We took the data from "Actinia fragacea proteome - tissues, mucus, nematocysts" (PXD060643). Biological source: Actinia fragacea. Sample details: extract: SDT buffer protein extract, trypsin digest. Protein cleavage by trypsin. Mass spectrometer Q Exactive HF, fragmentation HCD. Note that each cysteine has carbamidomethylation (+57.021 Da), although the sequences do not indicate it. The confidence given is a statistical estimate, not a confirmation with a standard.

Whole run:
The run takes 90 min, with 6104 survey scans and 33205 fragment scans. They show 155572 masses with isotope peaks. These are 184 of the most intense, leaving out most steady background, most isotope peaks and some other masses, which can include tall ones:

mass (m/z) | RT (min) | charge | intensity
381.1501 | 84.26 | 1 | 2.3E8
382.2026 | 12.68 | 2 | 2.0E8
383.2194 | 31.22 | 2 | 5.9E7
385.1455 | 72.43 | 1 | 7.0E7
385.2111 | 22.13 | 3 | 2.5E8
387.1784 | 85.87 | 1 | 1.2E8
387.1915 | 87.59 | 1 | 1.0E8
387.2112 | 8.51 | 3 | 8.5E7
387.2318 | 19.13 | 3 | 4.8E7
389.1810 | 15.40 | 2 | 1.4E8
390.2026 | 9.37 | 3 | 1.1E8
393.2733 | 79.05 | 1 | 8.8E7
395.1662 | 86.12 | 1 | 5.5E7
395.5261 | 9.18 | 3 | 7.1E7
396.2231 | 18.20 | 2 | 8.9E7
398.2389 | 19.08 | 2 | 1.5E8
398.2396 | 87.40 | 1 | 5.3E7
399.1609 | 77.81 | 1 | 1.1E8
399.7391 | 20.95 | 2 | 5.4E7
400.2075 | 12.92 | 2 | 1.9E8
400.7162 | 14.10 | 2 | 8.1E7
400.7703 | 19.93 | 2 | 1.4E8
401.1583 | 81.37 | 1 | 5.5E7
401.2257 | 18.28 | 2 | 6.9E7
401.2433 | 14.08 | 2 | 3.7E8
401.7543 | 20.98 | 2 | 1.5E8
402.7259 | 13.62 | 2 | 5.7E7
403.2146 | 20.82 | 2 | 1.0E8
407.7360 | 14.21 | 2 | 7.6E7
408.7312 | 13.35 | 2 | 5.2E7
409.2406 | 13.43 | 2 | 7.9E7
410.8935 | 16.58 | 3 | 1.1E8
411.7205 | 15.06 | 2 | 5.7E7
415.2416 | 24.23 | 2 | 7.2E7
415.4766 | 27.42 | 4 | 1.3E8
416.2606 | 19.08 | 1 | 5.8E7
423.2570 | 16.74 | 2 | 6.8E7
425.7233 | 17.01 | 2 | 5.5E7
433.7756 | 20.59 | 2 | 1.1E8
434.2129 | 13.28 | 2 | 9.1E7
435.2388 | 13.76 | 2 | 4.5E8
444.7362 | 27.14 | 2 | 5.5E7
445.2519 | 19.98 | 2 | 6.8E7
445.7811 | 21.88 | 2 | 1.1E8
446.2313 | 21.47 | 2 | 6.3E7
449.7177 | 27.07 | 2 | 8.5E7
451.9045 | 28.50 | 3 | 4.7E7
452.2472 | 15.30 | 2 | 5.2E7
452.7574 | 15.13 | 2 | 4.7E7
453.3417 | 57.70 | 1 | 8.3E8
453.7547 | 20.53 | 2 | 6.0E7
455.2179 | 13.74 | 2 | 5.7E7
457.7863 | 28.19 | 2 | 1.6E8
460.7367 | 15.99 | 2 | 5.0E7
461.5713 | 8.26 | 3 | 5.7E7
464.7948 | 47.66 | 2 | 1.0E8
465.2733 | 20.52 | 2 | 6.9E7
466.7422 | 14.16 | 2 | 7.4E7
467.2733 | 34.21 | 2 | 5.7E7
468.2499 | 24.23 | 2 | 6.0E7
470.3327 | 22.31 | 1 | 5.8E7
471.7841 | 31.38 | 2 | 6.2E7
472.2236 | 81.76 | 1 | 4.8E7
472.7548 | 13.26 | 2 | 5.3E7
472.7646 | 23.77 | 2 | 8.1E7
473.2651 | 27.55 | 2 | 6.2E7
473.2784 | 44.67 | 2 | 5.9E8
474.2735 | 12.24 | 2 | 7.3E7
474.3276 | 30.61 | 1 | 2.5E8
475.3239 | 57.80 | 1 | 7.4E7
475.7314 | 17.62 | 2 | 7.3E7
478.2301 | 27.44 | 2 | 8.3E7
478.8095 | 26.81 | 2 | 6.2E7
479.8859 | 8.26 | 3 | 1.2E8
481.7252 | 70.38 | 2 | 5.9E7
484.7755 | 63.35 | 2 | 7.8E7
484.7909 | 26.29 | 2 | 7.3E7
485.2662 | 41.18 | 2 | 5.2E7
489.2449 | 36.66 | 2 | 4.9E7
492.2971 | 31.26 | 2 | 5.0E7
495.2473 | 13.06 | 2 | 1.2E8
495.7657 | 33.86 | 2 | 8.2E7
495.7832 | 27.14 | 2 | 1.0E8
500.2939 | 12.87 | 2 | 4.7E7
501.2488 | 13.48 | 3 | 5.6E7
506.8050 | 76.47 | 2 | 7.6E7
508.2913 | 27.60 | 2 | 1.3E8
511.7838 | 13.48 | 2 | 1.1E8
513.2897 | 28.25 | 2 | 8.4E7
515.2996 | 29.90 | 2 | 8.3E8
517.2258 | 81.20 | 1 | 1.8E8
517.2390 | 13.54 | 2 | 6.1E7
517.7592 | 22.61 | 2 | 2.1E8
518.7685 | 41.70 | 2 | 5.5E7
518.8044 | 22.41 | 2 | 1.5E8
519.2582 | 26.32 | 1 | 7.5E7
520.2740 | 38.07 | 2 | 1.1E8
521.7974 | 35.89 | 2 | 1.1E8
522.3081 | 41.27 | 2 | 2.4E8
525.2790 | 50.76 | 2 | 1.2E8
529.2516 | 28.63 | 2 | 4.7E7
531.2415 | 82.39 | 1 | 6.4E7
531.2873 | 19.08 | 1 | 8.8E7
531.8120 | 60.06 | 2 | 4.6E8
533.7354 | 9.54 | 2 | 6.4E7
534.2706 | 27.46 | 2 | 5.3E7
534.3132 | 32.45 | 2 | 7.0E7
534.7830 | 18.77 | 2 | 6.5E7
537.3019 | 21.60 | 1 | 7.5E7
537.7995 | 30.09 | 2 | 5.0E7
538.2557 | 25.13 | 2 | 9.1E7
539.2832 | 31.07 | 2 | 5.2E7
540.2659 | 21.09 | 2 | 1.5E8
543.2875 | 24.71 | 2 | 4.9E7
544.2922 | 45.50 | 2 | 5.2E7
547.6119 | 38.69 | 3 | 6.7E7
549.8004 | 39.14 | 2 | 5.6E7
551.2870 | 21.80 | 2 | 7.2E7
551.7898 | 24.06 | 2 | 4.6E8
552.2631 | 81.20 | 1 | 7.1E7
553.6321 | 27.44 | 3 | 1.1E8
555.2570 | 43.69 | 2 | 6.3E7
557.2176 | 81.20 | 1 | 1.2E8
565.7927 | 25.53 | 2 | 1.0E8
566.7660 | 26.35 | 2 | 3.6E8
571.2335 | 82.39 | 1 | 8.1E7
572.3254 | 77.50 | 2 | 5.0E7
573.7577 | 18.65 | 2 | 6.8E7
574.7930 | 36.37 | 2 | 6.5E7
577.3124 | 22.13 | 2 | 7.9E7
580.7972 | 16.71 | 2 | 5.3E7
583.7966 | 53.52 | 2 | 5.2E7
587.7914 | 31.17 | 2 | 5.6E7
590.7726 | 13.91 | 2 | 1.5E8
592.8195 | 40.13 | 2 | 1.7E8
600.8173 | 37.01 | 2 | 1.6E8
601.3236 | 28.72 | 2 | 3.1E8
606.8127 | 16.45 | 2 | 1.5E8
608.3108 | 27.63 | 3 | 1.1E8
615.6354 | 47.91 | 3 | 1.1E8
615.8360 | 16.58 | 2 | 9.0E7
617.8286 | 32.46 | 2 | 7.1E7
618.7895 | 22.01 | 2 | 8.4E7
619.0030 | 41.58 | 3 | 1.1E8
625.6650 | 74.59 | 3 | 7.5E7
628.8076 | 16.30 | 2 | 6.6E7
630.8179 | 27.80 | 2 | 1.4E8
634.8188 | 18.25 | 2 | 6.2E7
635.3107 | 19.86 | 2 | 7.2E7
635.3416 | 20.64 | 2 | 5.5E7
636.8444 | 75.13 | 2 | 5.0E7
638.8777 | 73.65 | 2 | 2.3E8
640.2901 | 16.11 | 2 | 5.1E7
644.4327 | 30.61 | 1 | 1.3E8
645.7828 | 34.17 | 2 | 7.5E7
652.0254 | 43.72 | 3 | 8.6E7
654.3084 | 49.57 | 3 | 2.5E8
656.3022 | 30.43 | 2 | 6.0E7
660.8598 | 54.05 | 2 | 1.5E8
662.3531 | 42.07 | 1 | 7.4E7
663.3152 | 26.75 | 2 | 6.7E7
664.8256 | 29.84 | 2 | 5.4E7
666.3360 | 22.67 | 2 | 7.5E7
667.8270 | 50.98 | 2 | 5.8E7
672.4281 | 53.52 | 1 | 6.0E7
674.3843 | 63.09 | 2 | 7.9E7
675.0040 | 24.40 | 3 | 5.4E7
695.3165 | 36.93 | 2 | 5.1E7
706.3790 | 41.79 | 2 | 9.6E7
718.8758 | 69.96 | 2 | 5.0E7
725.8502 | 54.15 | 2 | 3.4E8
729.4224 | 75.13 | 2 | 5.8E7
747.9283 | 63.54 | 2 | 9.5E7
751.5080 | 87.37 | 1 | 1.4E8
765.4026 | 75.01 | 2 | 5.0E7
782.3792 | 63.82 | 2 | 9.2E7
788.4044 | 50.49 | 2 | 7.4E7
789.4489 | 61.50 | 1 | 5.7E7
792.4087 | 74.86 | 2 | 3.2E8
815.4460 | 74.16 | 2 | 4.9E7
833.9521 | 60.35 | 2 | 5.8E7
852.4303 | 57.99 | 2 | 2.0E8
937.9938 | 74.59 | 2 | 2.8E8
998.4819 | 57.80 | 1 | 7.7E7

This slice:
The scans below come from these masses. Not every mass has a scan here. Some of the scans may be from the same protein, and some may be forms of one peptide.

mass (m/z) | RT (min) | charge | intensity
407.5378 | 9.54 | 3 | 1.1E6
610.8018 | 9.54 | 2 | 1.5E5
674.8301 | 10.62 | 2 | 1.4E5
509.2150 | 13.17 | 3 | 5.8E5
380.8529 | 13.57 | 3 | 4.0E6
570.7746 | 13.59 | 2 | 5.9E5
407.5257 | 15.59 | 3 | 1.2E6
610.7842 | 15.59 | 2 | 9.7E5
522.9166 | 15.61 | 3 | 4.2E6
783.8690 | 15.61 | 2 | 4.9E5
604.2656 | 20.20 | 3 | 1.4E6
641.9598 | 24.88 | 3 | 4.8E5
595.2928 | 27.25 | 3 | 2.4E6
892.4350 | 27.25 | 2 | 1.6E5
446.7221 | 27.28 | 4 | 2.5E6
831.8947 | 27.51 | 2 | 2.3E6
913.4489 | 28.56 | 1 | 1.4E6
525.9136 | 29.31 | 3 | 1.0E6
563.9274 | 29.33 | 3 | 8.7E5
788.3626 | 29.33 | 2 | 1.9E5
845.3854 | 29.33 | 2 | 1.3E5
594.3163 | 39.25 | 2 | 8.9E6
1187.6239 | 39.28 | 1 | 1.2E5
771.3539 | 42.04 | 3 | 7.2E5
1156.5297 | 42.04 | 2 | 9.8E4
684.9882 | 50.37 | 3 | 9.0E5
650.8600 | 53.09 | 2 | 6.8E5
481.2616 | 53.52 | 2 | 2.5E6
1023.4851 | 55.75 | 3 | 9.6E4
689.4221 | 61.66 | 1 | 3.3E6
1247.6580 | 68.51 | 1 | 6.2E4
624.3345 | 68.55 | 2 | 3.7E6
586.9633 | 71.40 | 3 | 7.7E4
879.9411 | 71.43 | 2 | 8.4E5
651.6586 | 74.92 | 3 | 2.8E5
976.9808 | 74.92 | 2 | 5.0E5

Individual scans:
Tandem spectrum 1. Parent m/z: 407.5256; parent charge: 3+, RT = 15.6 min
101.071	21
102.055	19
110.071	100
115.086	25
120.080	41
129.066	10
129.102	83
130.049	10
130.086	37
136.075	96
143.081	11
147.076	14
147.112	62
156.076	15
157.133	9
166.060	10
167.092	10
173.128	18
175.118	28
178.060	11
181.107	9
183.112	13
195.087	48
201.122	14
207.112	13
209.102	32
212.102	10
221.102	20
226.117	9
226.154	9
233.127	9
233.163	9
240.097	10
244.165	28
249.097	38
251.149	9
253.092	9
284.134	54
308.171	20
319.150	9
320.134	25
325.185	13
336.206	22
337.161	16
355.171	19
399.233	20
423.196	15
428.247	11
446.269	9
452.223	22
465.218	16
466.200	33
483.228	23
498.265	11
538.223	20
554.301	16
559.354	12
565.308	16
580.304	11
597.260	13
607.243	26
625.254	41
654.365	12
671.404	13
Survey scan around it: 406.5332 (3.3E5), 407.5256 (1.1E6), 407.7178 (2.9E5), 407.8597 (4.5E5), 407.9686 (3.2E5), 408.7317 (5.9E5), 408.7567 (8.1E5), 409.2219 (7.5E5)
Identified fragments: 147.08 = y1 +Q | 284.13 = y2 +H | 355.17 = y3 +A | 483.23 = y4 +Q | 195.09 = b2 +GH | 308.17 = b3 +L | 423.20 = b4 +D | 212.10 = b4++ | 538.22 = b5 +D | 625.25 = b6 +S | 129.07 = y1-H2O | 130.05 = y1-NH3 | 337.16 = y3-H2O | 465.22 = y4-H2O | 466.20 = y4-NH3 | 607.24 = b6-H2O | 167.09 = a2 | 597.26 = a6 | 101.07 = Q immonium | 110.07 = H immonium
Suggested sequence: GHLDDSLQAHQ
Confidence in the match: very strong

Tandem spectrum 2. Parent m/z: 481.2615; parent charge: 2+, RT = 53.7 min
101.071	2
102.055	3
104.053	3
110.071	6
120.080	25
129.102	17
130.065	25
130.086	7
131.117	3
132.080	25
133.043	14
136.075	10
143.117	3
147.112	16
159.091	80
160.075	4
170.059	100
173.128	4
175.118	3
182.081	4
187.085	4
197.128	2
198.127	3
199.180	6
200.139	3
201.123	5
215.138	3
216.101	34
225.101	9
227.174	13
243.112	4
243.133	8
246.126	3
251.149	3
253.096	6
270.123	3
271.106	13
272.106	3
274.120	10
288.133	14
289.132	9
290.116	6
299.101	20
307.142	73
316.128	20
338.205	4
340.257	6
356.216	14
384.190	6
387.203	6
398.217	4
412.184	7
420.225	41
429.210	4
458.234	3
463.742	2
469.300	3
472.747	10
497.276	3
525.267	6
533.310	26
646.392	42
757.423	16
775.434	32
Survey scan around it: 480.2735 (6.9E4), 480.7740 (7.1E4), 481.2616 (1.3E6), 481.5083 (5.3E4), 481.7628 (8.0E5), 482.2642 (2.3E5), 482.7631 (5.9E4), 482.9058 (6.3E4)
Identified fragments: 147.11 = y1 +K | 307.14 = y2 +C | 420.23 = y3 +L | 533.31 = y4 +L | 646.39 = y5 +L | 775.43 = y6 +E | 316.13 = b2 +WE | 429.21 = b3 +L | 129.10 = y1-H2O | 130.09 = y1-NH3 | 289.13 = y2-H2O | 290.12 = y2-NH3 | 757.42 = y6-H2O | 288.13 = a2 | 472.75 = p-NH3++ | 199.18 = int. LL-CO | 215.14 = int. EL-CO | 227.17 = int. LL | 243.13 = int. EL | 246.13 = int. LC-CO | 274.12 = int. LC | 338.21 = int. ELL-H2O | 340.26 = int. LLL | 356.22 = int. ELL | 387.20 = int. LLC | 469.30 = int. ELLL | 102.06 = E immonium | 133.04 = C(cam) immonium | 159.09 = W immonium
Suggested sequence: WELLLCK
Confidence in the match: very strong

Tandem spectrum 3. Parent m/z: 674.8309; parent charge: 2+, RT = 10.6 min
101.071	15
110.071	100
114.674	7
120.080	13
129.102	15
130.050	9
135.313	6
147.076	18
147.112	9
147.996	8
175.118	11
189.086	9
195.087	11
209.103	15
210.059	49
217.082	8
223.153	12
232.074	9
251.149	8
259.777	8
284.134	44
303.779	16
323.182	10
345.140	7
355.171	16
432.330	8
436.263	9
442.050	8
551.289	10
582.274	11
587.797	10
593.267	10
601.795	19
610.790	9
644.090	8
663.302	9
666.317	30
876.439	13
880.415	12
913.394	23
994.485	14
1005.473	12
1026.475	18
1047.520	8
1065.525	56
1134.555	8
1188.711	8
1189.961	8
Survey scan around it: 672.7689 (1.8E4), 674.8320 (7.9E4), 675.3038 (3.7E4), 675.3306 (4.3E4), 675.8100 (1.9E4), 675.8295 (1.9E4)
Compared with scan 1, this peptide measures about 128.09 Da heavier. Shared peaks include that scan's y1, y2 and y3. Shifted by that mass: that scan's b2 to 323.18 (b3 here), b3 to 436.26 (b4 here), b4 to 551.29 (b5 here), b5 to 666.32 (b6 here).
Identified fragments: 147.08 = y1 +Q | 284.13 = y2 +H | 355.17 = y3 +A | 913.39 = y8 | 1026.48 = y9 +L | 582.27 = y10++ +H | 610.79 = y11++ +G | 323.18 = b3 +KGH | 436.26 = b4 +L | 551.29 = b5 +D | 666.32 = b6 +D | 994.49 = b9 +SLQ | 1065.53 = b10 +A | 601.80 = b11++ +H | 130.05 = y1-NH3 | 1047.52 = b10-H2O | 195.09 = int. GH | 209.10 = int. AH | 223.15 = int. HL-CO | 251.15 = int. HL | 101.07 = Q immonium | 110.07 = H immonium
Suggested sequence: KGHLDDSLQAHQ
Confidence in the match: very strong

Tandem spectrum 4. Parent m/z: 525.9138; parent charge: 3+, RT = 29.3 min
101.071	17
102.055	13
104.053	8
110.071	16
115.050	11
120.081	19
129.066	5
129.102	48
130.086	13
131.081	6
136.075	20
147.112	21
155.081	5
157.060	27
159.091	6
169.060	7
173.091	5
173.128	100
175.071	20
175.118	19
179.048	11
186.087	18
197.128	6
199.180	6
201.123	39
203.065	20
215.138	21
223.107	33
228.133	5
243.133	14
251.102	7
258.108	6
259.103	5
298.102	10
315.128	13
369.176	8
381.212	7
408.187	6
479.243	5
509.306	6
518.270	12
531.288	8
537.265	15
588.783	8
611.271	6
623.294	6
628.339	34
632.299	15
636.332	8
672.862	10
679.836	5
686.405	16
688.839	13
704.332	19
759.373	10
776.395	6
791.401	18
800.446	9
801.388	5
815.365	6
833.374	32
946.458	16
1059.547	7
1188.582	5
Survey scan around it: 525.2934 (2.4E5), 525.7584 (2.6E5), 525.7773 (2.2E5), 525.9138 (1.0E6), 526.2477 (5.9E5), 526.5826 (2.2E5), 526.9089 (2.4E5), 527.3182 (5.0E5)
Identified fragments: 147.11 = y1 +K | 381.21 = y3 +YA | 518.27 = y4 +H | 704.33 = y6 +AD | 833.37 = y7 +E | 946.46 = y8 +I | 1059.55 = y9 +L | 1188.58 = y10 +E | 203.07 = b2 +SD | 129.10 = y1-H2O | 130.09 = y1-NH3 | 201.12 = y2-NH3 | 815.37 = y7-H2O | 408.19 = y7-H2O++ | 175.07 = a2 | 315.13 = int. GQE | 101.07 = Q immonium | 102.06 = E immonium | 110.07 = H immonium | 136.08 = Y immonium
Suggested sequence: SDGQELIEADHYAK
Confidence in the match: very strong

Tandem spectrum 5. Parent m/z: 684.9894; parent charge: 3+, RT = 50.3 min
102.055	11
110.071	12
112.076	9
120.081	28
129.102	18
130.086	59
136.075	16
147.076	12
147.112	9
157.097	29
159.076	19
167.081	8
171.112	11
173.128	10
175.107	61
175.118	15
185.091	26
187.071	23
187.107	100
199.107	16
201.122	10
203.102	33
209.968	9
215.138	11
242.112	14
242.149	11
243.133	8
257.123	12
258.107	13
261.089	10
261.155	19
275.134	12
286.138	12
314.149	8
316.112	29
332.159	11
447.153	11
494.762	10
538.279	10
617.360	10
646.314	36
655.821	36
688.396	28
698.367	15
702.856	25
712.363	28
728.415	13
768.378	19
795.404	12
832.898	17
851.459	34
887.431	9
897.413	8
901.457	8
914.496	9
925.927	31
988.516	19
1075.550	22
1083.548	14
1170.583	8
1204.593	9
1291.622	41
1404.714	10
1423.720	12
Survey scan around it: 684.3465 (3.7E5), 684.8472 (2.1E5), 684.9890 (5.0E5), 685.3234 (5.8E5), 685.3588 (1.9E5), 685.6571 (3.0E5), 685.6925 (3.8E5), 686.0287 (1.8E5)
Identified fragments: 175.12 = y1 +R | 617.36 = y5 | 688.40 = y6 +A | 851.46 = y7 +Y | 988.52 = y8 +H | 494.76 = y8++ | 1075.55 = y9 +S | 538.28 = y9++ | 1204.59 = y10 +E | 1291.62 = y11 +S | 646.31 = y11++ | 1404.71 = y12 +I | 702.86 = y12++ | 768.38 = y13++ +M | 832.90 = y14++ +E | 897.41 = y15++ +E | 925.93 = y16++ +G | 203.10 = b2 +TT | 185.09 = b2-H2O | 242.11 = b3-H2O | 175.11 = a2 | 159.08 = int. TG | 173.13 = int. IS-CO | 187.07 = int. GE | 201.12 = int. IS | 215.14 = int. EL-CO | 243.13 = int. EL | 261.09 = int. EM | 316.11 = int. GEE | 447.15 = int. GEEM | 102.06 = E immonium | 110.07 = H immonium | 136.08 = Y immonium
Suggested sequence: TTGEEMISESHYASELIR
Confidence in the match: very strong

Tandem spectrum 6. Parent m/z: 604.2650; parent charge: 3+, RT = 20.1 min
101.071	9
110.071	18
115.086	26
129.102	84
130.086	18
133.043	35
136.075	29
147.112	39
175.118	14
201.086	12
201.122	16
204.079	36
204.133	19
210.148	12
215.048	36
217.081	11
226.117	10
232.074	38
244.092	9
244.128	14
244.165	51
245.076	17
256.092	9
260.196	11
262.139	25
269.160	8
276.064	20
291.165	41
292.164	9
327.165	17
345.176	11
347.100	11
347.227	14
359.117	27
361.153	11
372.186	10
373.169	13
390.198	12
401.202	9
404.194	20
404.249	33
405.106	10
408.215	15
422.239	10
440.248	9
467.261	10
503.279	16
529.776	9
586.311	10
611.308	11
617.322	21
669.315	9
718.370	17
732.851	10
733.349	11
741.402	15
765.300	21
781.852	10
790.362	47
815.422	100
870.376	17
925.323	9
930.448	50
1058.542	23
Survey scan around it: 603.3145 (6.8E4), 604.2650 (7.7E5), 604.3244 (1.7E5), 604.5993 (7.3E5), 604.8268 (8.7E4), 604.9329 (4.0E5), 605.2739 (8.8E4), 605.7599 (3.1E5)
Identified fragments: 147.11 = y1 +K | 262.14 = y2 +D | 390.20 = y3 +Q | 503.28 = y4 +L | 617.32 = y5 +N | 718.37 = y6 +T | 815.42 = y7 +P | 408.22 = y7++ | 930.45 = y8 +D | 1058.54 = y9 +K | 529.78 = y9++ | 611.31 = y10++ +Y | 732.85 = y12++ +EN | 790.36 = y13++ +D | 870.38 = y14++ +C | 232.07 = b2 +AC | 347.10 = b3 +D | 129.10 = y1-H2O | 130.09 = y1-NH3 | 244.13 = y2-H2O | 372.19 = y3-H2O | 373.17 = y3-NH3 | 781.85 = y13-NH3++ | 204.08 = a2 | 217.08 = int. DE-CO | 244.09 = int. EN | 245.08 = int. DE | 276.06 = int. CD | 292.16 = int. YK | 359.12 = int. DEN | 405.11 = int. CDE | 669.32 = int. PTNLQD | 101.07 = Q immonium | 133.04 = C(cam) immonium | 136.08 = Y immonium | 733.35 = y12++ iso1
Suggested sequence: ACDENYKDPTNLQDK
Confidence in the match: very strong

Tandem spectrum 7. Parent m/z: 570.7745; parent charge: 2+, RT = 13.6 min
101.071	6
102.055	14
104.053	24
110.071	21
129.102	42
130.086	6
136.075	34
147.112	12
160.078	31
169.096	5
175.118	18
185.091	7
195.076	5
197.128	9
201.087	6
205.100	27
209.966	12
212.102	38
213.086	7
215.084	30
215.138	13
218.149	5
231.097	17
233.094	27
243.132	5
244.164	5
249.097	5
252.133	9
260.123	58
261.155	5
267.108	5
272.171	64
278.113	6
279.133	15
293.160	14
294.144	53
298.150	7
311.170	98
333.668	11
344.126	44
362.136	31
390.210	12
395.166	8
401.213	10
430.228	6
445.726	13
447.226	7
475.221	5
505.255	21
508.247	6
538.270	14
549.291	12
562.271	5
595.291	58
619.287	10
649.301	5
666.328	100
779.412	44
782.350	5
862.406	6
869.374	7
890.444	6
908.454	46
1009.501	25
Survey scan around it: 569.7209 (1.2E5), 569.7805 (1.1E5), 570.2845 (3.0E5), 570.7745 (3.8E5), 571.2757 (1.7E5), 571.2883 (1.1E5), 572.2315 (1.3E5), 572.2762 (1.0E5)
Identified fragments: 175.12 = y1 +R | 272.17 = y2 +P | 401.21 = y3 +E | 538.27 = y4 +H | 595.29 = y5 +G | 298.15 = y5++ | 666.33 = y6 +A | 333.67 = y6++ | 779.41 = y7 +I | 390.21 = y7++ | 908.45 = y8 +E | 1009.50 = y9 +T | 505.26 = y9++ | 233.09 = b2 +MT | 362.14 = b3 +E | 475.22 = b4 +I | 869.37 = b8 | 649.30 = y6-NH3 | 890.44 = y8-H2O | 445.73 = y8-H2O++ | 215.08 = b2-H2O | 344.13 = b3-H2O | 205.10 = a2 | 447.23 = a4 | 213.09 = int. TE-H2O | 215.14 = int. EI-CO | 231.10 = int. TE | 243.13 = int. EI | 249.10 = int. HE-H2O | 267.11 = int. HE | 395.17 = int. AGHE | 102.06 = E immonium | 104.05 = M immonium | 110.07 = H immonium
Suggested sequence: MTEIAGHEPR
Confidence in the match: very strong

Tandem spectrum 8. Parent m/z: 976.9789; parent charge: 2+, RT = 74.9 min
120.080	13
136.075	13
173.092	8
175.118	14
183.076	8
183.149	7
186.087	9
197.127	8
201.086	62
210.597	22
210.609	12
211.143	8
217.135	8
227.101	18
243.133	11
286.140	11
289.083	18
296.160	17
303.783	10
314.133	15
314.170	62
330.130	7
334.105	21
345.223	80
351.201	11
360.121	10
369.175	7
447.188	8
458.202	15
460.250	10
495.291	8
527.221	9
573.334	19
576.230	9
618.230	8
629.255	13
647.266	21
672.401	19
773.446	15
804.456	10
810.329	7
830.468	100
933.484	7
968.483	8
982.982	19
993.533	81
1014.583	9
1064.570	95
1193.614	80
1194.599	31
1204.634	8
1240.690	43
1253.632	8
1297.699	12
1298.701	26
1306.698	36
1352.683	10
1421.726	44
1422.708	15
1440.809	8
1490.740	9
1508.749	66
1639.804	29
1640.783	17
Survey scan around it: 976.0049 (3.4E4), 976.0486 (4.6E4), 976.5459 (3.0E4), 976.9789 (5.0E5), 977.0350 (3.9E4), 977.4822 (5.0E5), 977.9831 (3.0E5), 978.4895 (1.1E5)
Identified fragments: 175.12 = y1 +R | 345.22 = y3 +GL | 460.25 = y4 +D | 573.33 = y5 +I | 672.40 = y6 +V | 773.45 = y7 +T | 830.47 = y8 +G | 993.53 = y9 +Y | 1064.57 = y10 +A | 1193.61 = y11 +E | 1306.70 = y12 +L | 1421.73 = y13 +D | 1508.75 = y14 +S | 1639.80 = y15 +M | 201.09 = b2 +EA | 314.17 = b3 +I | 647.27 = b6 +MSD | 1490.74 = y14-H2O | 183.08 = b2-H2O | 296.16 = b3-H2O | 629.26 = b6-H2O | 173.09 = a2 | 243.13 = int. LE | 286.14 = int. IDG | 334.11 = int. MSD | 447.19 = int. IMSD | 136.08 = Y immonium
Suggested sequence: EAIMSDLEAYGTVIDGLR
Confidence in the match: very strong

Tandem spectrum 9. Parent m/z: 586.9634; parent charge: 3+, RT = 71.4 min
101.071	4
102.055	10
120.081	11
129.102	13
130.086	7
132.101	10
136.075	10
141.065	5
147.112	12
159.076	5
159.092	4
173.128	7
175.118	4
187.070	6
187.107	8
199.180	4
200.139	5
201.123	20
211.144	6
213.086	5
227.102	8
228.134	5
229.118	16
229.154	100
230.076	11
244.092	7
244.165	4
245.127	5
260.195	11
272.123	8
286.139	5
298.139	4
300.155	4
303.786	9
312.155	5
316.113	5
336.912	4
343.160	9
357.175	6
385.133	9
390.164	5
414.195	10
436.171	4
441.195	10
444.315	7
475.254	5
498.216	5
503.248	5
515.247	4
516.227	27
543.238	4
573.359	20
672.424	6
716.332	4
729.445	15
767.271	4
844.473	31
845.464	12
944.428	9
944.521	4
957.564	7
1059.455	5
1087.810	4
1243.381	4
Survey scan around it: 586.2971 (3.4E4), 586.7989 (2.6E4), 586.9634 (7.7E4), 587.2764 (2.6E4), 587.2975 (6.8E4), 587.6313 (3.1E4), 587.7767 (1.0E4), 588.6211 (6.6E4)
Identified fragments: 147.11 = y1 +K | 260.20 = y2 +I | 444.32 = y4 +AL | 573.36 = y5 +E | 672.42 = y6 +V | 729.45 = y7 +G | 844.47 = y8 +D | 957.56 = y9 +L | 187.07 = b2 +AD | 316.11 = b3 +E | 543.24 = b5 +NL | 129.10 = y1-H2O | 130.09 = y1-NH3 | 159.08 = a2 | 515.25 = a5 | 272.12 = int. DGV | 286.14 = int. LGD | 300.16 = int. VEA | 357.18 = int. ENL | 414.20 = int. ENLG | 102.06 = E immonium
Suggested sequence: ADENLGDSLDGVEALIK
Confidence in the match: very strong

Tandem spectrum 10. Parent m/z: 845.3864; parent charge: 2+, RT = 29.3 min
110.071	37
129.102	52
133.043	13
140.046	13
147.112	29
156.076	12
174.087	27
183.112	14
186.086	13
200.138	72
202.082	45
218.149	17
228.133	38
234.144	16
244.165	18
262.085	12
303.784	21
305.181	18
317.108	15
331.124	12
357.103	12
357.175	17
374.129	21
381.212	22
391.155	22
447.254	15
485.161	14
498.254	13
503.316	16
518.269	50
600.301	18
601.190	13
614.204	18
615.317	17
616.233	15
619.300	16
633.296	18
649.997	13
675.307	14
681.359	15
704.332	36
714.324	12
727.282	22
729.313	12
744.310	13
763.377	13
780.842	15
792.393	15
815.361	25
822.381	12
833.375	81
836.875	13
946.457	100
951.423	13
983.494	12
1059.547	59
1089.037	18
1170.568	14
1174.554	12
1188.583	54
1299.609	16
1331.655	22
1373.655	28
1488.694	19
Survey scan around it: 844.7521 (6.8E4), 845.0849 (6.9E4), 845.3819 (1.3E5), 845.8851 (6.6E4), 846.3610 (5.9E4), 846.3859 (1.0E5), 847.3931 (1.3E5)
Relative to scan 4, this peptide measures about 114.04 Da heavier. The two peak together, so the shorter may have broken off the longer in the ion source. Recurring here: that scan's y1, y3, y4, y6, y7, y8, y9 and y10. Shifted by that mass: scan 4's b2 to 317.11 (b3 here).
Identified fragments: 147.11 = y1 +K | 218.15 = y2 +A | 381.21 = y3 +Y | 518.27 = y4 +H | 633.30 = y5 +D | 704.33 = y6 +A | 833.38 = y7 +E | 946.46 = y8 +I | 1059.55 = y9 +L | 1188.58 = y10 +E | 1373.66 = y12 +GQ | 1488.69 = y13 +D | 202.08 = b2 +NS | 317.11 = b3 +D | 374.13 = b4 +G | 744.31 = b7 +QEL | 129.10 = y1-H2O | 200.14 = y2-H2O | 815.36 = y7-H2O | 1170.57 = y10-H2O | 1299.61 = y11-NH3 | 357.10 = b4-NH3 | 485.16 = b5-NH3 | 614.20 = b6-NH3 | 727.28 = b7-NH3 | 174.09 = a2 | 836.88 = p-NH3++ | 186.09 = int. GQ | 110.07 = H immonium
Suggested sequence: NSDGQELIEADHYAK
Confidence in the match: very strong

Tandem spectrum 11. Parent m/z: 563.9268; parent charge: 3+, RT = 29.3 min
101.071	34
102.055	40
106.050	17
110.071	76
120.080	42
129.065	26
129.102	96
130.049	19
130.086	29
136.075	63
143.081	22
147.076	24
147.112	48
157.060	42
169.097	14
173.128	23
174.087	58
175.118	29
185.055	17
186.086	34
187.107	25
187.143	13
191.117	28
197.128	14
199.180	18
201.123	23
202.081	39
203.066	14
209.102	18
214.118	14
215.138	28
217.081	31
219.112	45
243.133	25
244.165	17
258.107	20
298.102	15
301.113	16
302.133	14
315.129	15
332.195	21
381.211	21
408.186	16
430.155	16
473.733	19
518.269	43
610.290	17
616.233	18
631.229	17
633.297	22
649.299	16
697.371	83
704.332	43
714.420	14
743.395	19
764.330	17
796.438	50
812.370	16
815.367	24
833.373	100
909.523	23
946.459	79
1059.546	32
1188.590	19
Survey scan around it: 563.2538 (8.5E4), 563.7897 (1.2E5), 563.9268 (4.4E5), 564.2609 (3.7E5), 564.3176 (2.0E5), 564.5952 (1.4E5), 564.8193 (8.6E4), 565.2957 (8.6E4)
Same neutral mass as scan 10, in a different charge state and at about the same time. Recurring here: scan 10's y3, y4, y5, y6, y7, y8, y9 and y10.
Identified fragments: 147.11 = y1 +K | 381.21 = y3 +YA | 518.27 = y4 +H | 633.30 = y5 +D | 704.33 = y6 +A | 833.37 = y7 +E | 946.46 = y8 +I | 473.73 = y8++ | 1059.55 = y9 +L | 1188.59 = y10 +E | 202.08 = b2 +NS | 631.23 = b6 | 129.10 = y1-H2O | 130.09 = y1-NH3 | 201.12 = y2-NH3 | 815.37 = y7-H2O | 408.19 = y7-H2O++ | 185.06 = b2-NH3 | 174.09 = a2 | 186.09 = int. GQ | 203.07 = int. SD | 215.14 = int. EL-CO | 243.13 = int. EL | 258.11 = int. QE | 301.11 = int. DGQ | 315.13 = int. GQE | 430.16 = int. DGQE | 101.07 = Q immonium | 102.06 = E immonium | 110.07 = H immonium | 136.08 = Y immonium
Suggested sequence: NSDGQELIEADHYAK
Confidence in the match: very strong

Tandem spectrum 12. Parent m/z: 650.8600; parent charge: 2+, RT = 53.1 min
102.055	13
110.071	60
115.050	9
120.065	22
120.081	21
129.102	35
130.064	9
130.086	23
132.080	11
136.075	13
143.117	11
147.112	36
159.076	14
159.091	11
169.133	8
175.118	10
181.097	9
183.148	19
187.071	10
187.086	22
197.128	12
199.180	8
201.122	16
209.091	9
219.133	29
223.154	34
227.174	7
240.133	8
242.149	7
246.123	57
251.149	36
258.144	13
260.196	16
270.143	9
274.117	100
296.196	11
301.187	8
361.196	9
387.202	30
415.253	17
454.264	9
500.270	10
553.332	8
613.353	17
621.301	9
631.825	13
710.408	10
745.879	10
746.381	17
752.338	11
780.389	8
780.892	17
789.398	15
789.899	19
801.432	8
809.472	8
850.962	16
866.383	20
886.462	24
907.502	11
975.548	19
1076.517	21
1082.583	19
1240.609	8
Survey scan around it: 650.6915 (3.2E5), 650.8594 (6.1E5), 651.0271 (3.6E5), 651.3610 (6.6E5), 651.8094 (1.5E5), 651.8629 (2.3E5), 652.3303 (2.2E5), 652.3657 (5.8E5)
Identified fragments: 120.07 = y1 +T | 219.13 = y2 +V | 415.25 = y4 +PV | 801.43 = y7 +EKE | 274.12 = b2 +SW | 387.20 = b3 +L | 886.46 = b7 | 1082.58 = b9 +PV | 102.06 = y1-H2O | 201.12 = y2-H2O | 246.12 = a2 | 296.20 = int. PVV | 454.26 = int. KEPV | 500.27 = int. LEKE | 159.09 = W immonium
Suggested sequence: SWLLEKEPVVT
Confidence in the match: very strong

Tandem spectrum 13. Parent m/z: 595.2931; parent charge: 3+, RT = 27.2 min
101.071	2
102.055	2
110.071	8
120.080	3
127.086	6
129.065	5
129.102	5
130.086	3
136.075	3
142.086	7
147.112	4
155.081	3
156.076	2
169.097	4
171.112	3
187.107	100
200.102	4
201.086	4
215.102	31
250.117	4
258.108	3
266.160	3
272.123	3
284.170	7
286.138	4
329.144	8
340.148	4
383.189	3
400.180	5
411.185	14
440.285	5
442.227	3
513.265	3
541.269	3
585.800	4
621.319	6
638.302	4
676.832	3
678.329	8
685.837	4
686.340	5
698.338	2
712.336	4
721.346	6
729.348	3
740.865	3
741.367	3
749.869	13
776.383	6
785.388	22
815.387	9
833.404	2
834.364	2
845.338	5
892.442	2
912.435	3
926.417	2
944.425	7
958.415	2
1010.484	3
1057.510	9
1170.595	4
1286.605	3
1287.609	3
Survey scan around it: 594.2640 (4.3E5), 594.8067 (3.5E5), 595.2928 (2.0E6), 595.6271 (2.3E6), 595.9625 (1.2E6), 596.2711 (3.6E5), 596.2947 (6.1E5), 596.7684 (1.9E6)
Identified fragments: 147.11 = y1 +K | 284.17 = y2 +H | 541.27 = y4 +QE | 678.33 = y5 +H | 815.39 = y6 +H | 944.43 = y7 +E | 1057.51 = y8 +L | 1170.60 = y9 +L | 585.80 = y9++ | 621.32 = y10++ +A | 685.84 = y11++ +E | 749.87 = y13++ +GA | 785.39 = y14++ +A | 215.10 = b2 +DV | 286.14 = b3 +A | 129.10 = y1-H2O | 130.09 = y1-NH3 | 266.16 = y2-H2O | 926.42 = y7-H2O | 676.83 = y11-H2O++ | 740.87 = y13-H2O++ | 776.38 = y14-H2O++ | 187.11 = a2 | 129.07 = int. AG | 171.11 = int. VA | 200.10 = int. AGA | 201.09 = int. AE | 258.11 = int. QE | 272.12 = int. AEA | 329.14 = int. AGAE | 101.07 = Q immonium | 102.06 = E immonium | 110.07 = H immonium | 686.34 = y11++ iso1 | 741.37 = y13-H2O++ iso1
Suggested sequence: DVAGAEALLEHHQEHK
Confidence in the match: very strong

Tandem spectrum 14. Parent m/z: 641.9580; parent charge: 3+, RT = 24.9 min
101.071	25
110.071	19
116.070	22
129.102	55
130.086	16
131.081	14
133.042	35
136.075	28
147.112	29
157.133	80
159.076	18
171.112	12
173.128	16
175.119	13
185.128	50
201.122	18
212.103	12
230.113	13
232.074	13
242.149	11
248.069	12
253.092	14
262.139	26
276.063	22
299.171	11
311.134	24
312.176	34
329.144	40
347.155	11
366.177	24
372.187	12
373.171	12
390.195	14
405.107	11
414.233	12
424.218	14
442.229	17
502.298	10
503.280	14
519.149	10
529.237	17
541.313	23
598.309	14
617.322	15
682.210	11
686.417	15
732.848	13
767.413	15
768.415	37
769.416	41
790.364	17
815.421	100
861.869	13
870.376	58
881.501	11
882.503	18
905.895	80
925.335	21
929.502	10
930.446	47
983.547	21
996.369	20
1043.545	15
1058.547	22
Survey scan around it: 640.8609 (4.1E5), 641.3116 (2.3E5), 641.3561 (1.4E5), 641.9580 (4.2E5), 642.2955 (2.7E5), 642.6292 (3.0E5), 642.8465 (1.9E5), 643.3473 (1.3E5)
Relative to scan 6, this peptide measures about 113.08 Da heavier. The peaks in common include scan 6's y4, y5, y7, y8, y9, y12++, y13++ and y14++.
Identified fragments: 147.11 = y1 +K | 262.14 = y2 +D | 390.20 = y3 +Q | 503.28 = y4 +L | 617.32 = y5 +N | 815.42 = y7 +PT | 930.45 = y8 +D | 1058.55 = y9 +K | 732.85 = y12++ +ENY | 790.36 = y13++ +D | 870.38 = y14++ +C | 905.90 = y15++ +A | 185.13 = b2 +IA | 129.10 = y1-H2O | 130.09 = y1-NH3 | 372.19 = y3-H2O | 373.17 = y3-NH3 | 861.87 = y14-NH3++ | 157.13 = a2 | 232.07 = int. AC | 242.15 = int. LQ | 248.07 = int. CD-CO | 276.06 = int. CD | 405.11 = int. CDE | 442.23 = int. KDPT | 519.15 = int. CDEN | 101.07 = Q immonium | 133.04 = C(cam) immonium | 136.08 = Y immonium
Suggested sequence: IACDENYKDPTNLQDK
Confidence in the match: very strong

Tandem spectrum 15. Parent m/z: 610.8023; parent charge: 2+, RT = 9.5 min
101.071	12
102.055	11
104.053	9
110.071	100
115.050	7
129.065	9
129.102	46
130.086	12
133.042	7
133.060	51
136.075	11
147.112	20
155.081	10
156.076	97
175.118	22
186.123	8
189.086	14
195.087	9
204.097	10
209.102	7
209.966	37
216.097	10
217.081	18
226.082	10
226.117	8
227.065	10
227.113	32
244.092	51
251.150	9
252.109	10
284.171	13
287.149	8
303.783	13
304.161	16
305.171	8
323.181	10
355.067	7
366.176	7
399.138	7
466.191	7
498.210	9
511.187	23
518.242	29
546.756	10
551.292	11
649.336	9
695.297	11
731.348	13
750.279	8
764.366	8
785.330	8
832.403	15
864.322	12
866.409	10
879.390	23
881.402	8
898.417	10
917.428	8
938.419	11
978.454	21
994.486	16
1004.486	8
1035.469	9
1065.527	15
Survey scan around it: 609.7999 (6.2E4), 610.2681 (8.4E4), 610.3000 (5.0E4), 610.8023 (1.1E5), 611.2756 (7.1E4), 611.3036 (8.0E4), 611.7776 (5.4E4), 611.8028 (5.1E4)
Against scan 3, this peptide measures about 128.06 Da lighter. The peaks in common include that scan's b3, b5, b9 and b10. Moved by the same mass, divided by the ion's charge: that scan's y2 to 156.08 (y1 here), y3 to 227.11 (y2 here), y8 to 785.33 (y7 here), y9 to 898.42 (y8 here), y10++ to 518.24 (y9++ here).
Identified fragments: 156.08 = y1 +H | 227.11 = y2 +A | 785.33 = y7 | 898.42 = y8 +L | 1035.47 = y9 +H | 518.24 = y9++ | 546.76 = y10++ +G | 186.12 = b2 +KG | 323.18 = b3 +H | 551.29 = b5 +LD | 994.49 = b9 | 1065.53 = b10 +A | 209.10 = y2-H2O | 881.40 = y8-NH3 | 305.17 = b3-H2O | 366.18 = int. HLD | 101.07 = Q immonium | 110.07 = H immonium
Suggested sequence: KGHLDDSLQAH
Confidence in the match: very strong

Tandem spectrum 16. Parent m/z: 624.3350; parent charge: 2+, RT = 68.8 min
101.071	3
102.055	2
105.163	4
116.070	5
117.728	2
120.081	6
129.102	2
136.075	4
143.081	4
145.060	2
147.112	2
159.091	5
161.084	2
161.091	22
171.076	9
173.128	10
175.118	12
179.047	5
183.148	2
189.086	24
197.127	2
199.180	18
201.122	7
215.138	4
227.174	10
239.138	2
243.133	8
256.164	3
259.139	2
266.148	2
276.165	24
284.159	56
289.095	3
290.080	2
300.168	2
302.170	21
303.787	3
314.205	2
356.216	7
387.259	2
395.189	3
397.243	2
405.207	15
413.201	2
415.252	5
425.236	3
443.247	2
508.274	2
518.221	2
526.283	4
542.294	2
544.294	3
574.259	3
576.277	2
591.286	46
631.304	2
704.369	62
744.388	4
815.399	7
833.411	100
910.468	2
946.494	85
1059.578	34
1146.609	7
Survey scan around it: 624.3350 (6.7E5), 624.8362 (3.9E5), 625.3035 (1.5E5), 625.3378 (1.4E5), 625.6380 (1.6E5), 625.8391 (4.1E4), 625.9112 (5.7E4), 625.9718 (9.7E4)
Identified fragments: 175.12 = y1 +R | 276.17 = y2 +T | 405.21 = y3 +E | 591.29 = y4 +W | 704.37 = y5 +L | 833.41 = y6 +E | 946.49 = y7 +L | 1059.58 = y8 +L | 1146.61 = y9 +S | 189.09 = b2 +TS | 302.17 = b3 +L | 415.25 = b4 +L | 544.29 = b5 +E | 259.14 = y2-NH3 | 574.26 = y4-NH3 | 815.40 = y6-H2O | 171.08 = b2-H2O | 284.16 = b3-H2O | 397.24 = b4-H2O | 526.28 = b5-H2O | 161.09 = a2 | 387.26 = a4 | 173.13 = int. SL-CO | 199.18 = int. LL-CO | 201.12 = int. SL | 215.14 = int. LE-CO | 227.17 = int. LL | 243.13 = int. LE | 300.17 = int. LW | 314.21 = int. SLL | 356.22 = int. LLE | 443.25 = int. SLLE | 542.29 = int. LELW | 102.06 = E immonium | 159.09 = W immonium
Suggested sequence: TSLLELWETR
Confidence in the match: very strong

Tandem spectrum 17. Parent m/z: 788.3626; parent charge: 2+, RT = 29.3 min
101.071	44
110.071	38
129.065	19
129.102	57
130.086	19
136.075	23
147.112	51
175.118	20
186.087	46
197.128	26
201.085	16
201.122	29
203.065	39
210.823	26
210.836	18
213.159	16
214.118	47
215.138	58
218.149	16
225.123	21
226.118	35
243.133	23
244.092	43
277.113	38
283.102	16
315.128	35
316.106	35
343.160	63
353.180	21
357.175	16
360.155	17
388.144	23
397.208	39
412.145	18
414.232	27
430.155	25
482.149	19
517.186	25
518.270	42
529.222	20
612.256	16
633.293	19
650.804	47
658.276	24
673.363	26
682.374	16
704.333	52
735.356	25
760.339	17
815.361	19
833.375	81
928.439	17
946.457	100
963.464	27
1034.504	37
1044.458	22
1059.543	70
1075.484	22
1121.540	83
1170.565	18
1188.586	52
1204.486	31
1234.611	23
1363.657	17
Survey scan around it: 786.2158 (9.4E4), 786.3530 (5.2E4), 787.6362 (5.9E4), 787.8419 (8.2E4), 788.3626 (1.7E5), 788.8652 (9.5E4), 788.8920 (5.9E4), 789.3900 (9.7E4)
Same neutral mass as scan 4, at another charge and at about the same time. Recurring here: scan 4's b2, y1, y4, y6, y7, y8, y9 and y10.
Identified fragments: 147.11 = y1 +K | 218.15 = y2 +A | 518.27 = y4 +HY | 633.29 = y5 +D | 704.33 = y6 +A | 833.38 = y7 +E | 946.46 = y8 +I | 1059.54 = y9 +L | 1188.59 = y10 +E | 203.07 = b2 +SD | 388.14 = b4 +GQ | 517.19 = b5 +E | 129.10 = y1-H2O | 130.09 = y1-NH3 | 201.12 = y2-NH3 | 815.36 = y7-H2O | 928.44 = y8-H2O | 1170.57 = y10-H2O | 612.26 = b6-H2O | 315.13 = int. GQE | 430.16 = int. DGQE | 101.07 = Q immonium | 110.07 = H immonium | 136.08 = Y immonium
Suggested sequence: SDGQELIEADHYAK
Confidence in the match: very strong

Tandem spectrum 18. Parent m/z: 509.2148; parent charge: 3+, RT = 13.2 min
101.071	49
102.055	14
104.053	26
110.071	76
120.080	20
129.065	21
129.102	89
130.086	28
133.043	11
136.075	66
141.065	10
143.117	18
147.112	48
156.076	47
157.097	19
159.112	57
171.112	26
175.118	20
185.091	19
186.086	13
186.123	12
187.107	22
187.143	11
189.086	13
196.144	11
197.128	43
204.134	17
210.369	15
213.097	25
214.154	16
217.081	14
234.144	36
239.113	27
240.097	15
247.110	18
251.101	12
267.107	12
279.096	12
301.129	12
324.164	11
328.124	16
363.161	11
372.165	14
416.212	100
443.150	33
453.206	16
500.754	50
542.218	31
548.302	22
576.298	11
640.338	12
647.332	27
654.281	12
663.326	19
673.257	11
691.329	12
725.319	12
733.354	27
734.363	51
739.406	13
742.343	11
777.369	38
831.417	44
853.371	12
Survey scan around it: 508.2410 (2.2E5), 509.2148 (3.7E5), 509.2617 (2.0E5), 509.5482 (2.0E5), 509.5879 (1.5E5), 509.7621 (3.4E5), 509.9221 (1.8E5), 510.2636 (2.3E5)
Identified fragments: 156.08 = y1 +H | 213.10 = y2 +G | 328.12 = y3 +D | 443.15 = y4 +D | 542.22 = y5 +V | 673.26 = y6 +M | 187.11 = b2 +SV | 324.16 = b3 +H | 453.21 = b4 +E | 725.32 = b7 +SGQ | 363.16 = b7++ | 853.37 = b8 +Q | 159.11 = a2 | 101.07 = Q immonium | 102.06 = E immonium | 104.05 = M immonium | 110.07 = H immonium
Suggested sequence: SVHESGQQMVDDGH
Confidence in the match: very strong

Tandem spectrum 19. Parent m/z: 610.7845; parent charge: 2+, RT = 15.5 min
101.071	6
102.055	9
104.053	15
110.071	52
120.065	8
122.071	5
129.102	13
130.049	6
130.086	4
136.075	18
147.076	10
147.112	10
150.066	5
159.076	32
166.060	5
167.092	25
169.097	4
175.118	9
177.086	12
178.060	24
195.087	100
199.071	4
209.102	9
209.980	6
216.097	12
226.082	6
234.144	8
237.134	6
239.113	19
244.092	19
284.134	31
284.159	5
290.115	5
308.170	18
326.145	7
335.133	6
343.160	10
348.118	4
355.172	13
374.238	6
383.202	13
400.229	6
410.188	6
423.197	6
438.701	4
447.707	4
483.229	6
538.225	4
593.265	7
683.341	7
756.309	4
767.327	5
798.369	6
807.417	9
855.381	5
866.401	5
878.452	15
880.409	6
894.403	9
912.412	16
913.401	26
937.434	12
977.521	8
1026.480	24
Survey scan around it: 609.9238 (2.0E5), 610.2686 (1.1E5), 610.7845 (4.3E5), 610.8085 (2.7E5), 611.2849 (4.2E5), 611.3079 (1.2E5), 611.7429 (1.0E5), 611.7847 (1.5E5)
The same neutral mass as scan 1, in a different charge state and at about the same time. Shared peaks include that scan's b2, b3, b4, b5, y1, y2, y3 and y4.
Identified fragments: 147.08 = y1 +Q | 284.13 = y2 +H | 355.17 = y3 +A | 483.23 = y4 +Q | 683.34 = y6 +SL | 798.37 = y7 +D | 913.40 = y8 +D | 1026.48 = y9 +L | 195.09 = b2 +GH | 308.17 = b3 +L | 423.20 = b4 +D | 538.23 = b5 +D | 866.40 = b8 +SLQ | 937.43 = b9 +A | 130.05 = y1-NH3 | 167.09 = a2 | 209.10 = int. AH | 101.07 = Q immonium | 110.07 = H immonium
Suggested sequence: GHLDDSLQAHQ
Confidence in the match: very strong

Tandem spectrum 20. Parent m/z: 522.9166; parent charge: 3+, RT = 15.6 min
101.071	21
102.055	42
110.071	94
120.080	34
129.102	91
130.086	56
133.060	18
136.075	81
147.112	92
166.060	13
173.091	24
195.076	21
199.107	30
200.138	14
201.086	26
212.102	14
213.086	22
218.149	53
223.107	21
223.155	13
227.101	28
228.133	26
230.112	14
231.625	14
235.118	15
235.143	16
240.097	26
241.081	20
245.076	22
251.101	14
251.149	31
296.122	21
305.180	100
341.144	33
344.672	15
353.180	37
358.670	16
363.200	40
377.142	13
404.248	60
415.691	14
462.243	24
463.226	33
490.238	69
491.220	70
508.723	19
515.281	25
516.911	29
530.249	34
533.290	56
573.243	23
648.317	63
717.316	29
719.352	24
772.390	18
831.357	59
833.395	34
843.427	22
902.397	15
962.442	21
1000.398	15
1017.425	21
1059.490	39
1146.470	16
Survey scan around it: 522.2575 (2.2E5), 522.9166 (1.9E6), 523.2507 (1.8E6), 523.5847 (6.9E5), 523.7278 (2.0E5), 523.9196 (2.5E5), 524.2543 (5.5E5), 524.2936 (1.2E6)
Identified fragments: 147.11 = y1 +K | 218.15 = y2 +A | 305.18 = y3 +S | 404.25 = y4 +V | 533.29 = y5 +E | 648.32 = y6 +D | 719.35 = y7 +A | 833.40 = y8 +N | 962.44 = y9 +E | 1059.49 = y10 +P | 530.25 = y10++ | 129.10 = y1-H2O | 130.09 = y1-NH3 | 200.14 = y2-H2O | 515.28 = y5-H2O | 240.10 = b2-H2O | 241.08 = b2-NH3 | 353.18 = b3-H2O | 490.24 = b4-H2O | 491.22 = b4-NH3 | 717.32 = b6-NH3 | 358.67 = b6-H2O++ | 831.36 = b7-NH3 | 415.69 = b7-H2O++ | 902.40 = b8-NH3 | 1017.43 = b9-NH3 | 508.72 = b9-H2O++ | 1146.47 = b10-NH3 | 573.24 = b10-H2O++ | 101.07 = a1 | 230.11 = a2 | 516.91 = p-H2O+++ | 199.11 = int. PE-CO | 223.16 = int. IH-CO | 227.10 = int. PE | 235.12 = int. HP | 245.08 = int. DE | 251.15 = int. IH | 341.14 = int. PEN | 102.06 = E immonium | 110.07 = H immonium
Suggested sequence: QEIHPENADEVSAK
Confidence in the match: very strong

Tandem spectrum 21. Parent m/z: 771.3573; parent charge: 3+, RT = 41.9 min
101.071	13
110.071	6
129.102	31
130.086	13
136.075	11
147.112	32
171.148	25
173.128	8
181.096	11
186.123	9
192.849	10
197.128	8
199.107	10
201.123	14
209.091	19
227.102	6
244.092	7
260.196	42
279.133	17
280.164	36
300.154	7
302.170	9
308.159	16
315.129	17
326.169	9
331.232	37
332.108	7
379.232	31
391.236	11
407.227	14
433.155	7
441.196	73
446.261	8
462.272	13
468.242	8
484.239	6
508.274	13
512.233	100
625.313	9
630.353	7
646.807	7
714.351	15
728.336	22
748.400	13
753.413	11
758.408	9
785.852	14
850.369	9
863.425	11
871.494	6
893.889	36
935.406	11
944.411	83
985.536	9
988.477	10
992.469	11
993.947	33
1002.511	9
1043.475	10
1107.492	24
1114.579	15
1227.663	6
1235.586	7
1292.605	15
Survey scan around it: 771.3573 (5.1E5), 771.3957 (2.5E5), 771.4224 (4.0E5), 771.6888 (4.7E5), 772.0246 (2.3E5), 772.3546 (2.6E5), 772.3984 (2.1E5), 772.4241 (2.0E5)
Identified fragments: 147.11 = y1 +K | 260.20 = y2 +L | 391.24 = y3 +M | 462.27 = y4 +A | 748.40 = y7 +SAQ | 863.43 = y8 +D | 992.47 = y9 +E | 1107.49 = y10 +D | 1235.59 = y11 +K | 1292.61 = y12 +G | 646.81 = y12++ | 728.34 = y13++ +Y | 785.85 = y14++ +D | 850.37 = y15++ +E | 893.89 = y16++ +S | 944.41 = y17++ +T | 993.95 = y18++ +V | 1043.48 = y19++ +V | 227.10 = b2 +EP | 326.17 = b3 +V | 129.10 = y1-H2O | 130.09 = y1-NH3 | 935.41 = y17-H2O++ | 209.09 = b2-H2O | 308.16 = b3-H2O | 407.23 = b4-H2O | 508.27 = b5-H2O | 199.11 = a2 | 173.13 = int. VT-CO | 186.12 = int. GK | 197.13 = int. PV | 201.12 = int. VT | 332.11 = int. SED | 433.16 = int. TSED | 101.07 = Q immonium | 136.08 = Y immonium
Suggested sequence: EPVVTSEDYGKDEDSAQAMLK
Confidence in the match: very strong
Looks chimeric with: ADQLENLQNQLQK (2+, m/z 771.40): 315.13 = b3 | 630.35 = y5 | 758.41 = y6 | 871.49 = y7 | 985.54 = y8 | 1114.58 = y9 | 1227.66 = y10

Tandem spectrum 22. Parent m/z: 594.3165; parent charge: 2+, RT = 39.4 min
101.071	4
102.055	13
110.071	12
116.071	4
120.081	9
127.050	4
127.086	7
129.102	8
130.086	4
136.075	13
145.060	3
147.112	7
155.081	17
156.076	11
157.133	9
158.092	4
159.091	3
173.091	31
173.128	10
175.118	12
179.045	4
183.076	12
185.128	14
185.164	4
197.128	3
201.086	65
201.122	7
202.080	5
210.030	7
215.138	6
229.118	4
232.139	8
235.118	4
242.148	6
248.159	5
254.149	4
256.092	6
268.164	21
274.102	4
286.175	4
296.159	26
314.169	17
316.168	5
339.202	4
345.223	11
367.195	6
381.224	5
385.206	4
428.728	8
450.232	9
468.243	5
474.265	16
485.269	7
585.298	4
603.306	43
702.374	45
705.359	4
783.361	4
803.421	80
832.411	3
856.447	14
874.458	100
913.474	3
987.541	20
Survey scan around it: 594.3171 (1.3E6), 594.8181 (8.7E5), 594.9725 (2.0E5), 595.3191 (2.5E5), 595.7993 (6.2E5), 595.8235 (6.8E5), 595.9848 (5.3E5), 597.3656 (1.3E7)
Identified fragments: 175.12 = y1 +R | 232.14 = y2 +G | 345.22 = y3 +L | 474.27 = y4 +E | 603.31 = y5 +E | 702.37 = y6 +V | 803.42 = y7 +T | 874.46 = y8 +A | 987.54 = y9 +I | 201.09 = b2 +EA | 314.17 = b3 +I | 385.21 = b4 +A | 158.09 = y1-NH3 | 585.30 = y5-H2O | 856.45 = y8-H2O | 428.73 = y8-H2O++ | 485.27 = y9-H2O++ | 183.08 = b2-H2O | 296.16 = b3-H2O | 367.20 = b4-H2O | 468.24 = b5-H2O | 102.06 = a1 | 173.09 = a2 | 286.18 = a3 | 157.13 = int. AI-CO | 173.13 = int. TV-CO | 185.13 = int. AI | 201.12 = int. TV | 229.12 = int. VE
Suggested sequence: EAIATVEELGR
Confidence in the match: very strong

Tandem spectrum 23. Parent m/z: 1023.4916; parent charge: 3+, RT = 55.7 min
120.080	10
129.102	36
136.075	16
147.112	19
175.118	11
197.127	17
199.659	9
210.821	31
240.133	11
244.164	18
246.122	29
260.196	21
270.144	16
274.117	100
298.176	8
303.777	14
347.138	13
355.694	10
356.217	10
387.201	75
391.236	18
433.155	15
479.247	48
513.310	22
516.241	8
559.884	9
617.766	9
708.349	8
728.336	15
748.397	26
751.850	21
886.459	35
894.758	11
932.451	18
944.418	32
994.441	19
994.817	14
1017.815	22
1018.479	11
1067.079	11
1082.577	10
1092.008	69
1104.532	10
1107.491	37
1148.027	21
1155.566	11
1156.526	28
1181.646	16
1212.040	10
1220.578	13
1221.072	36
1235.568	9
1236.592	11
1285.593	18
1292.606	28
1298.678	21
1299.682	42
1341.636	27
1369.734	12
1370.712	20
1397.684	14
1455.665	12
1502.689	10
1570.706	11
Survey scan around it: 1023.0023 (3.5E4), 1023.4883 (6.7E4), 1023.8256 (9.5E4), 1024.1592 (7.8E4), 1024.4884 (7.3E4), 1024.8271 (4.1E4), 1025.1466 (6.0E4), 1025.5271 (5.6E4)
Compared with scan 21, the neutral mass is about 756.40 Da heavier. The peaks in common include scan 21's y1, y2, y3, y7, y10, y12, y13++ and y17++. Moved by the same mass: that scan's b3 to 1082.58 (b9 here).
Identified fragments: 147.11 = y1 +K | 260.20 = y2 +L | 391.24 = y3 +M | 748.40 = y7 | 1107.49 = y10 +DED | 1292.61 = y12 +GK | 1455.67 = y13 +Y | 728.34 = y13++ | 1570.71 = y14 +D | 944.42 = y17++ +TSE | 1092.01 = y20++ +PVV | 1156.53 = y21++ +E | 1220.58 = y22++ +K | 1341.64 = y24++ +LE | 894.76 = y24+++ | 932.45 = y25+++ +L | 274.12 = b2 +SW | 387.20 = b3 +L | 886.46 = b7 | 1082.58 = b9 +PV | 1181.65 = b10 +V | 1369.73 = b12 +TS | 129.10 = y1-H2O | 1148.03 = y21-NH3++ | 246.12 = a2 | 1017.82 = p-NH3+++ | 197.13 = int. PV | 356.22 = int. LLE | 433.16 = int. TSED | 136.08 = Y immonium | 1221.07 = y22++ iso1
Suggested sequence: SWLLEKEPVVTSEDYGKDEDSAQAMLK
Confidence in the match: very strong

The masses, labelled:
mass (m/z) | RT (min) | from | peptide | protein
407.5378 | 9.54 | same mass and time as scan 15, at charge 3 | KGHLDDSLQAH | Spectrin alpha chain, non-erythrocytic 1-like (A0A6P8J9G7)
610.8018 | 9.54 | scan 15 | KGHLDDSLQAH | Spectrin alpha chain, non-erythrocytic 1-like (A0A6P8J9G7)
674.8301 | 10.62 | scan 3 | KGHLDDSLQAHQ | Spectrin alpha chain, non-erythrocytic 1-like (A0A6P8J9G7)
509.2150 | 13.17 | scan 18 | SVHESGQQMVDDGH | Spectrin alpha chain, non-erythrocytic 1-like (A0A6P8J9G7)
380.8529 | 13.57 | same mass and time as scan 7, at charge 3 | MTEIAGHEPR | Spectrin alpha chain, non-erythrocytic 1-like (A0A6P8J9G7)
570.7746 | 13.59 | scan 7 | MTEIAGHEPR | Spectrin alpha chain, non-erythrocytic 1-like (A0A6P8J9G7)
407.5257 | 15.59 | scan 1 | GHLDDSLQAHQ | Spectrin alpha chain, non-erythrocytic 1-like (A0A6P8J9G7)
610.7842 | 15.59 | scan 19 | GHLDDSLQAHQ | Spectrin alpha chain, non-erythrocytic 1-like (A0A6P8J9G7)
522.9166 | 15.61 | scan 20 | QEIHPENADEVSAK | Spectrin alpha chain, non-erythrocytic 1-like (A0A6P8J9G7)
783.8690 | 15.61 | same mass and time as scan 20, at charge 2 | QEIHPENADEVSAK | Spectrin alpha chain, non-erythrocytic 1-like (A0A6P8J9G7)
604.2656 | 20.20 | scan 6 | ACDENYKDPTNLQDK | Spectrin alpha chain, non-erythrocytic 1-like (A0A6P8J9G7)
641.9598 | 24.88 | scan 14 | IACDENYKDPTNLQDK | Spectrin alpha chain, non-erythrocytic 1-like (A0A6P8J9G7)
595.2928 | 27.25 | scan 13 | DVAGAEALLEHHQEHK | Spectrin alpha chain, non-erythrocytic 1-like (A0A6P8J9G7)
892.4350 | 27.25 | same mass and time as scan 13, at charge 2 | DVAGAEALLEHHQEHK | Spectrin alpha chain, non-erythrocytic 1-like (A0A6P8J9G7)
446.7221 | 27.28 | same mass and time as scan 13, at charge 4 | DVAGAEALLEHHQEHK | Spectrin alpha chain, non-erythrocytic 1-like (A0A6P8J9G7)
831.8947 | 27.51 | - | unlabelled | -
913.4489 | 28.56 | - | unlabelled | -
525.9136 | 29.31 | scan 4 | SDGQELIEADHYAK | Spectrin alpha chain, non-erythrocytic 1-like (A0A6P8J9G7)
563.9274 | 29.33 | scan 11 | NSDGQELIEADHYAK | Spectrin alpha chain, non-erythrocytic 1-like (A0A6P8J9G7)
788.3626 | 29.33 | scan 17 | SDGQELIEADHYAK | Spectrin alpha chain, non-erythrocytic 1-like (A0A6P8J9G7)
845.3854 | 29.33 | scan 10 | NSDGQELIEADHYAK | Spectrin alpha chain, non-erythrocytic 1-like (A0A6P8J9G7)
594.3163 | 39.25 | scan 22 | EAIATVEELGR | Spectrin alpha chain, non-erythrocytic 1-like (A0A6P8J9G7)
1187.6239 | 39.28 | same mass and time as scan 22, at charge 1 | EAIATVEELGR | Spectrin alpha chain, non-erythrocytic 1-like (A0A6P8J9G7)
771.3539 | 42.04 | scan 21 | EPVVTSEDYGKDEDSAQAMLK | Spectrin alpha chain, non-erythrocytic 1-like (A0A6P8J9G7)
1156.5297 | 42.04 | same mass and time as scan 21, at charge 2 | EPVVTSEDYGKDEDSAQAMLK | Spectrin alpha chain, non-erythrocytic 1-like (A0A6P8J9G7)
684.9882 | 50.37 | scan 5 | TTGEEMISESHYASELIR | Spectrin alpha chain, non-erythrocytic 1-like (A0A6P8J9G7)
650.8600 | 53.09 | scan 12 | SWLLEKEPVVT | Spectrin alpha chain, non-erythrocytic 1-like (A0A6P8J9G7)
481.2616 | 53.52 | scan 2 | WELLLCK | Spectrin alpha chain, non-erythrocytic 1-like (A0A6P8J9G7)
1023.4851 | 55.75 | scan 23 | SWLLEKEPVVTSEDYGKDEDSAQAMLK | Spectrin alpha chain, non-erythrocytic 1-like (A0A6P8J9G7)
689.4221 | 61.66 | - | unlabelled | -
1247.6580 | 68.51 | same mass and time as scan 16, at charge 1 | TSLLELWETR | Spectrin alpha chain, non-erythrocytic 1-like (A0A6P8J9G7)
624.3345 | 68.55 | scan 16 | TSLLELWETR | Spectrin alpha chain, non-erythrocytic 1-like (A0A6P8J9G7)
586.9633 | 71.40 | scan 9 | ADENLGDSLDGVEALIK | Spectrin alpha chain, non-erythrocytic 1-like (A0A6P8J9G7)
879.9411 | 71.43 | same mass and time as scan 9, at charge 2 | ADENLGDSLDGVEALIK | Spectrin alpha chain, non-erythrocytic 1-like (A0A6P8J9G7)
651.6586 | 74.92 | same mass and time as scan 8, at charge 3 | EAIMSDLEAYGTVIDGLR | Spectrin alpha chain, non-erythrocytic 1-like (A0A6P8J9G7)
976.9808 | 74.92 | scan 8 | EAIMSDLEAYGTVIDGLR | Spectrin alpha chain, non-erythrocytic 1-like (A0A6P8J9G7)

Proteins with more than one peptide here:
- Scans 1, 2, 3, 4, 5, 6, 7, 8, 9, 10, 11, 12, 13, 14, 15, 16, 17, 18, 19, 20, 21, 22 and 23: 20 peptides of Spectrin alpha chain, non-erythrocytic 1-like (LOC116308157, A0A6P8J9G7, Actinia tenebrosa). These scans cover residues 69-84, 107-124, 134-140, 172-182, 325-338, 395-410, 424-438, 453-462, 494-510, 833-842, 845-858, 886-897, 907-933 and 936-953 of its 2414 residues.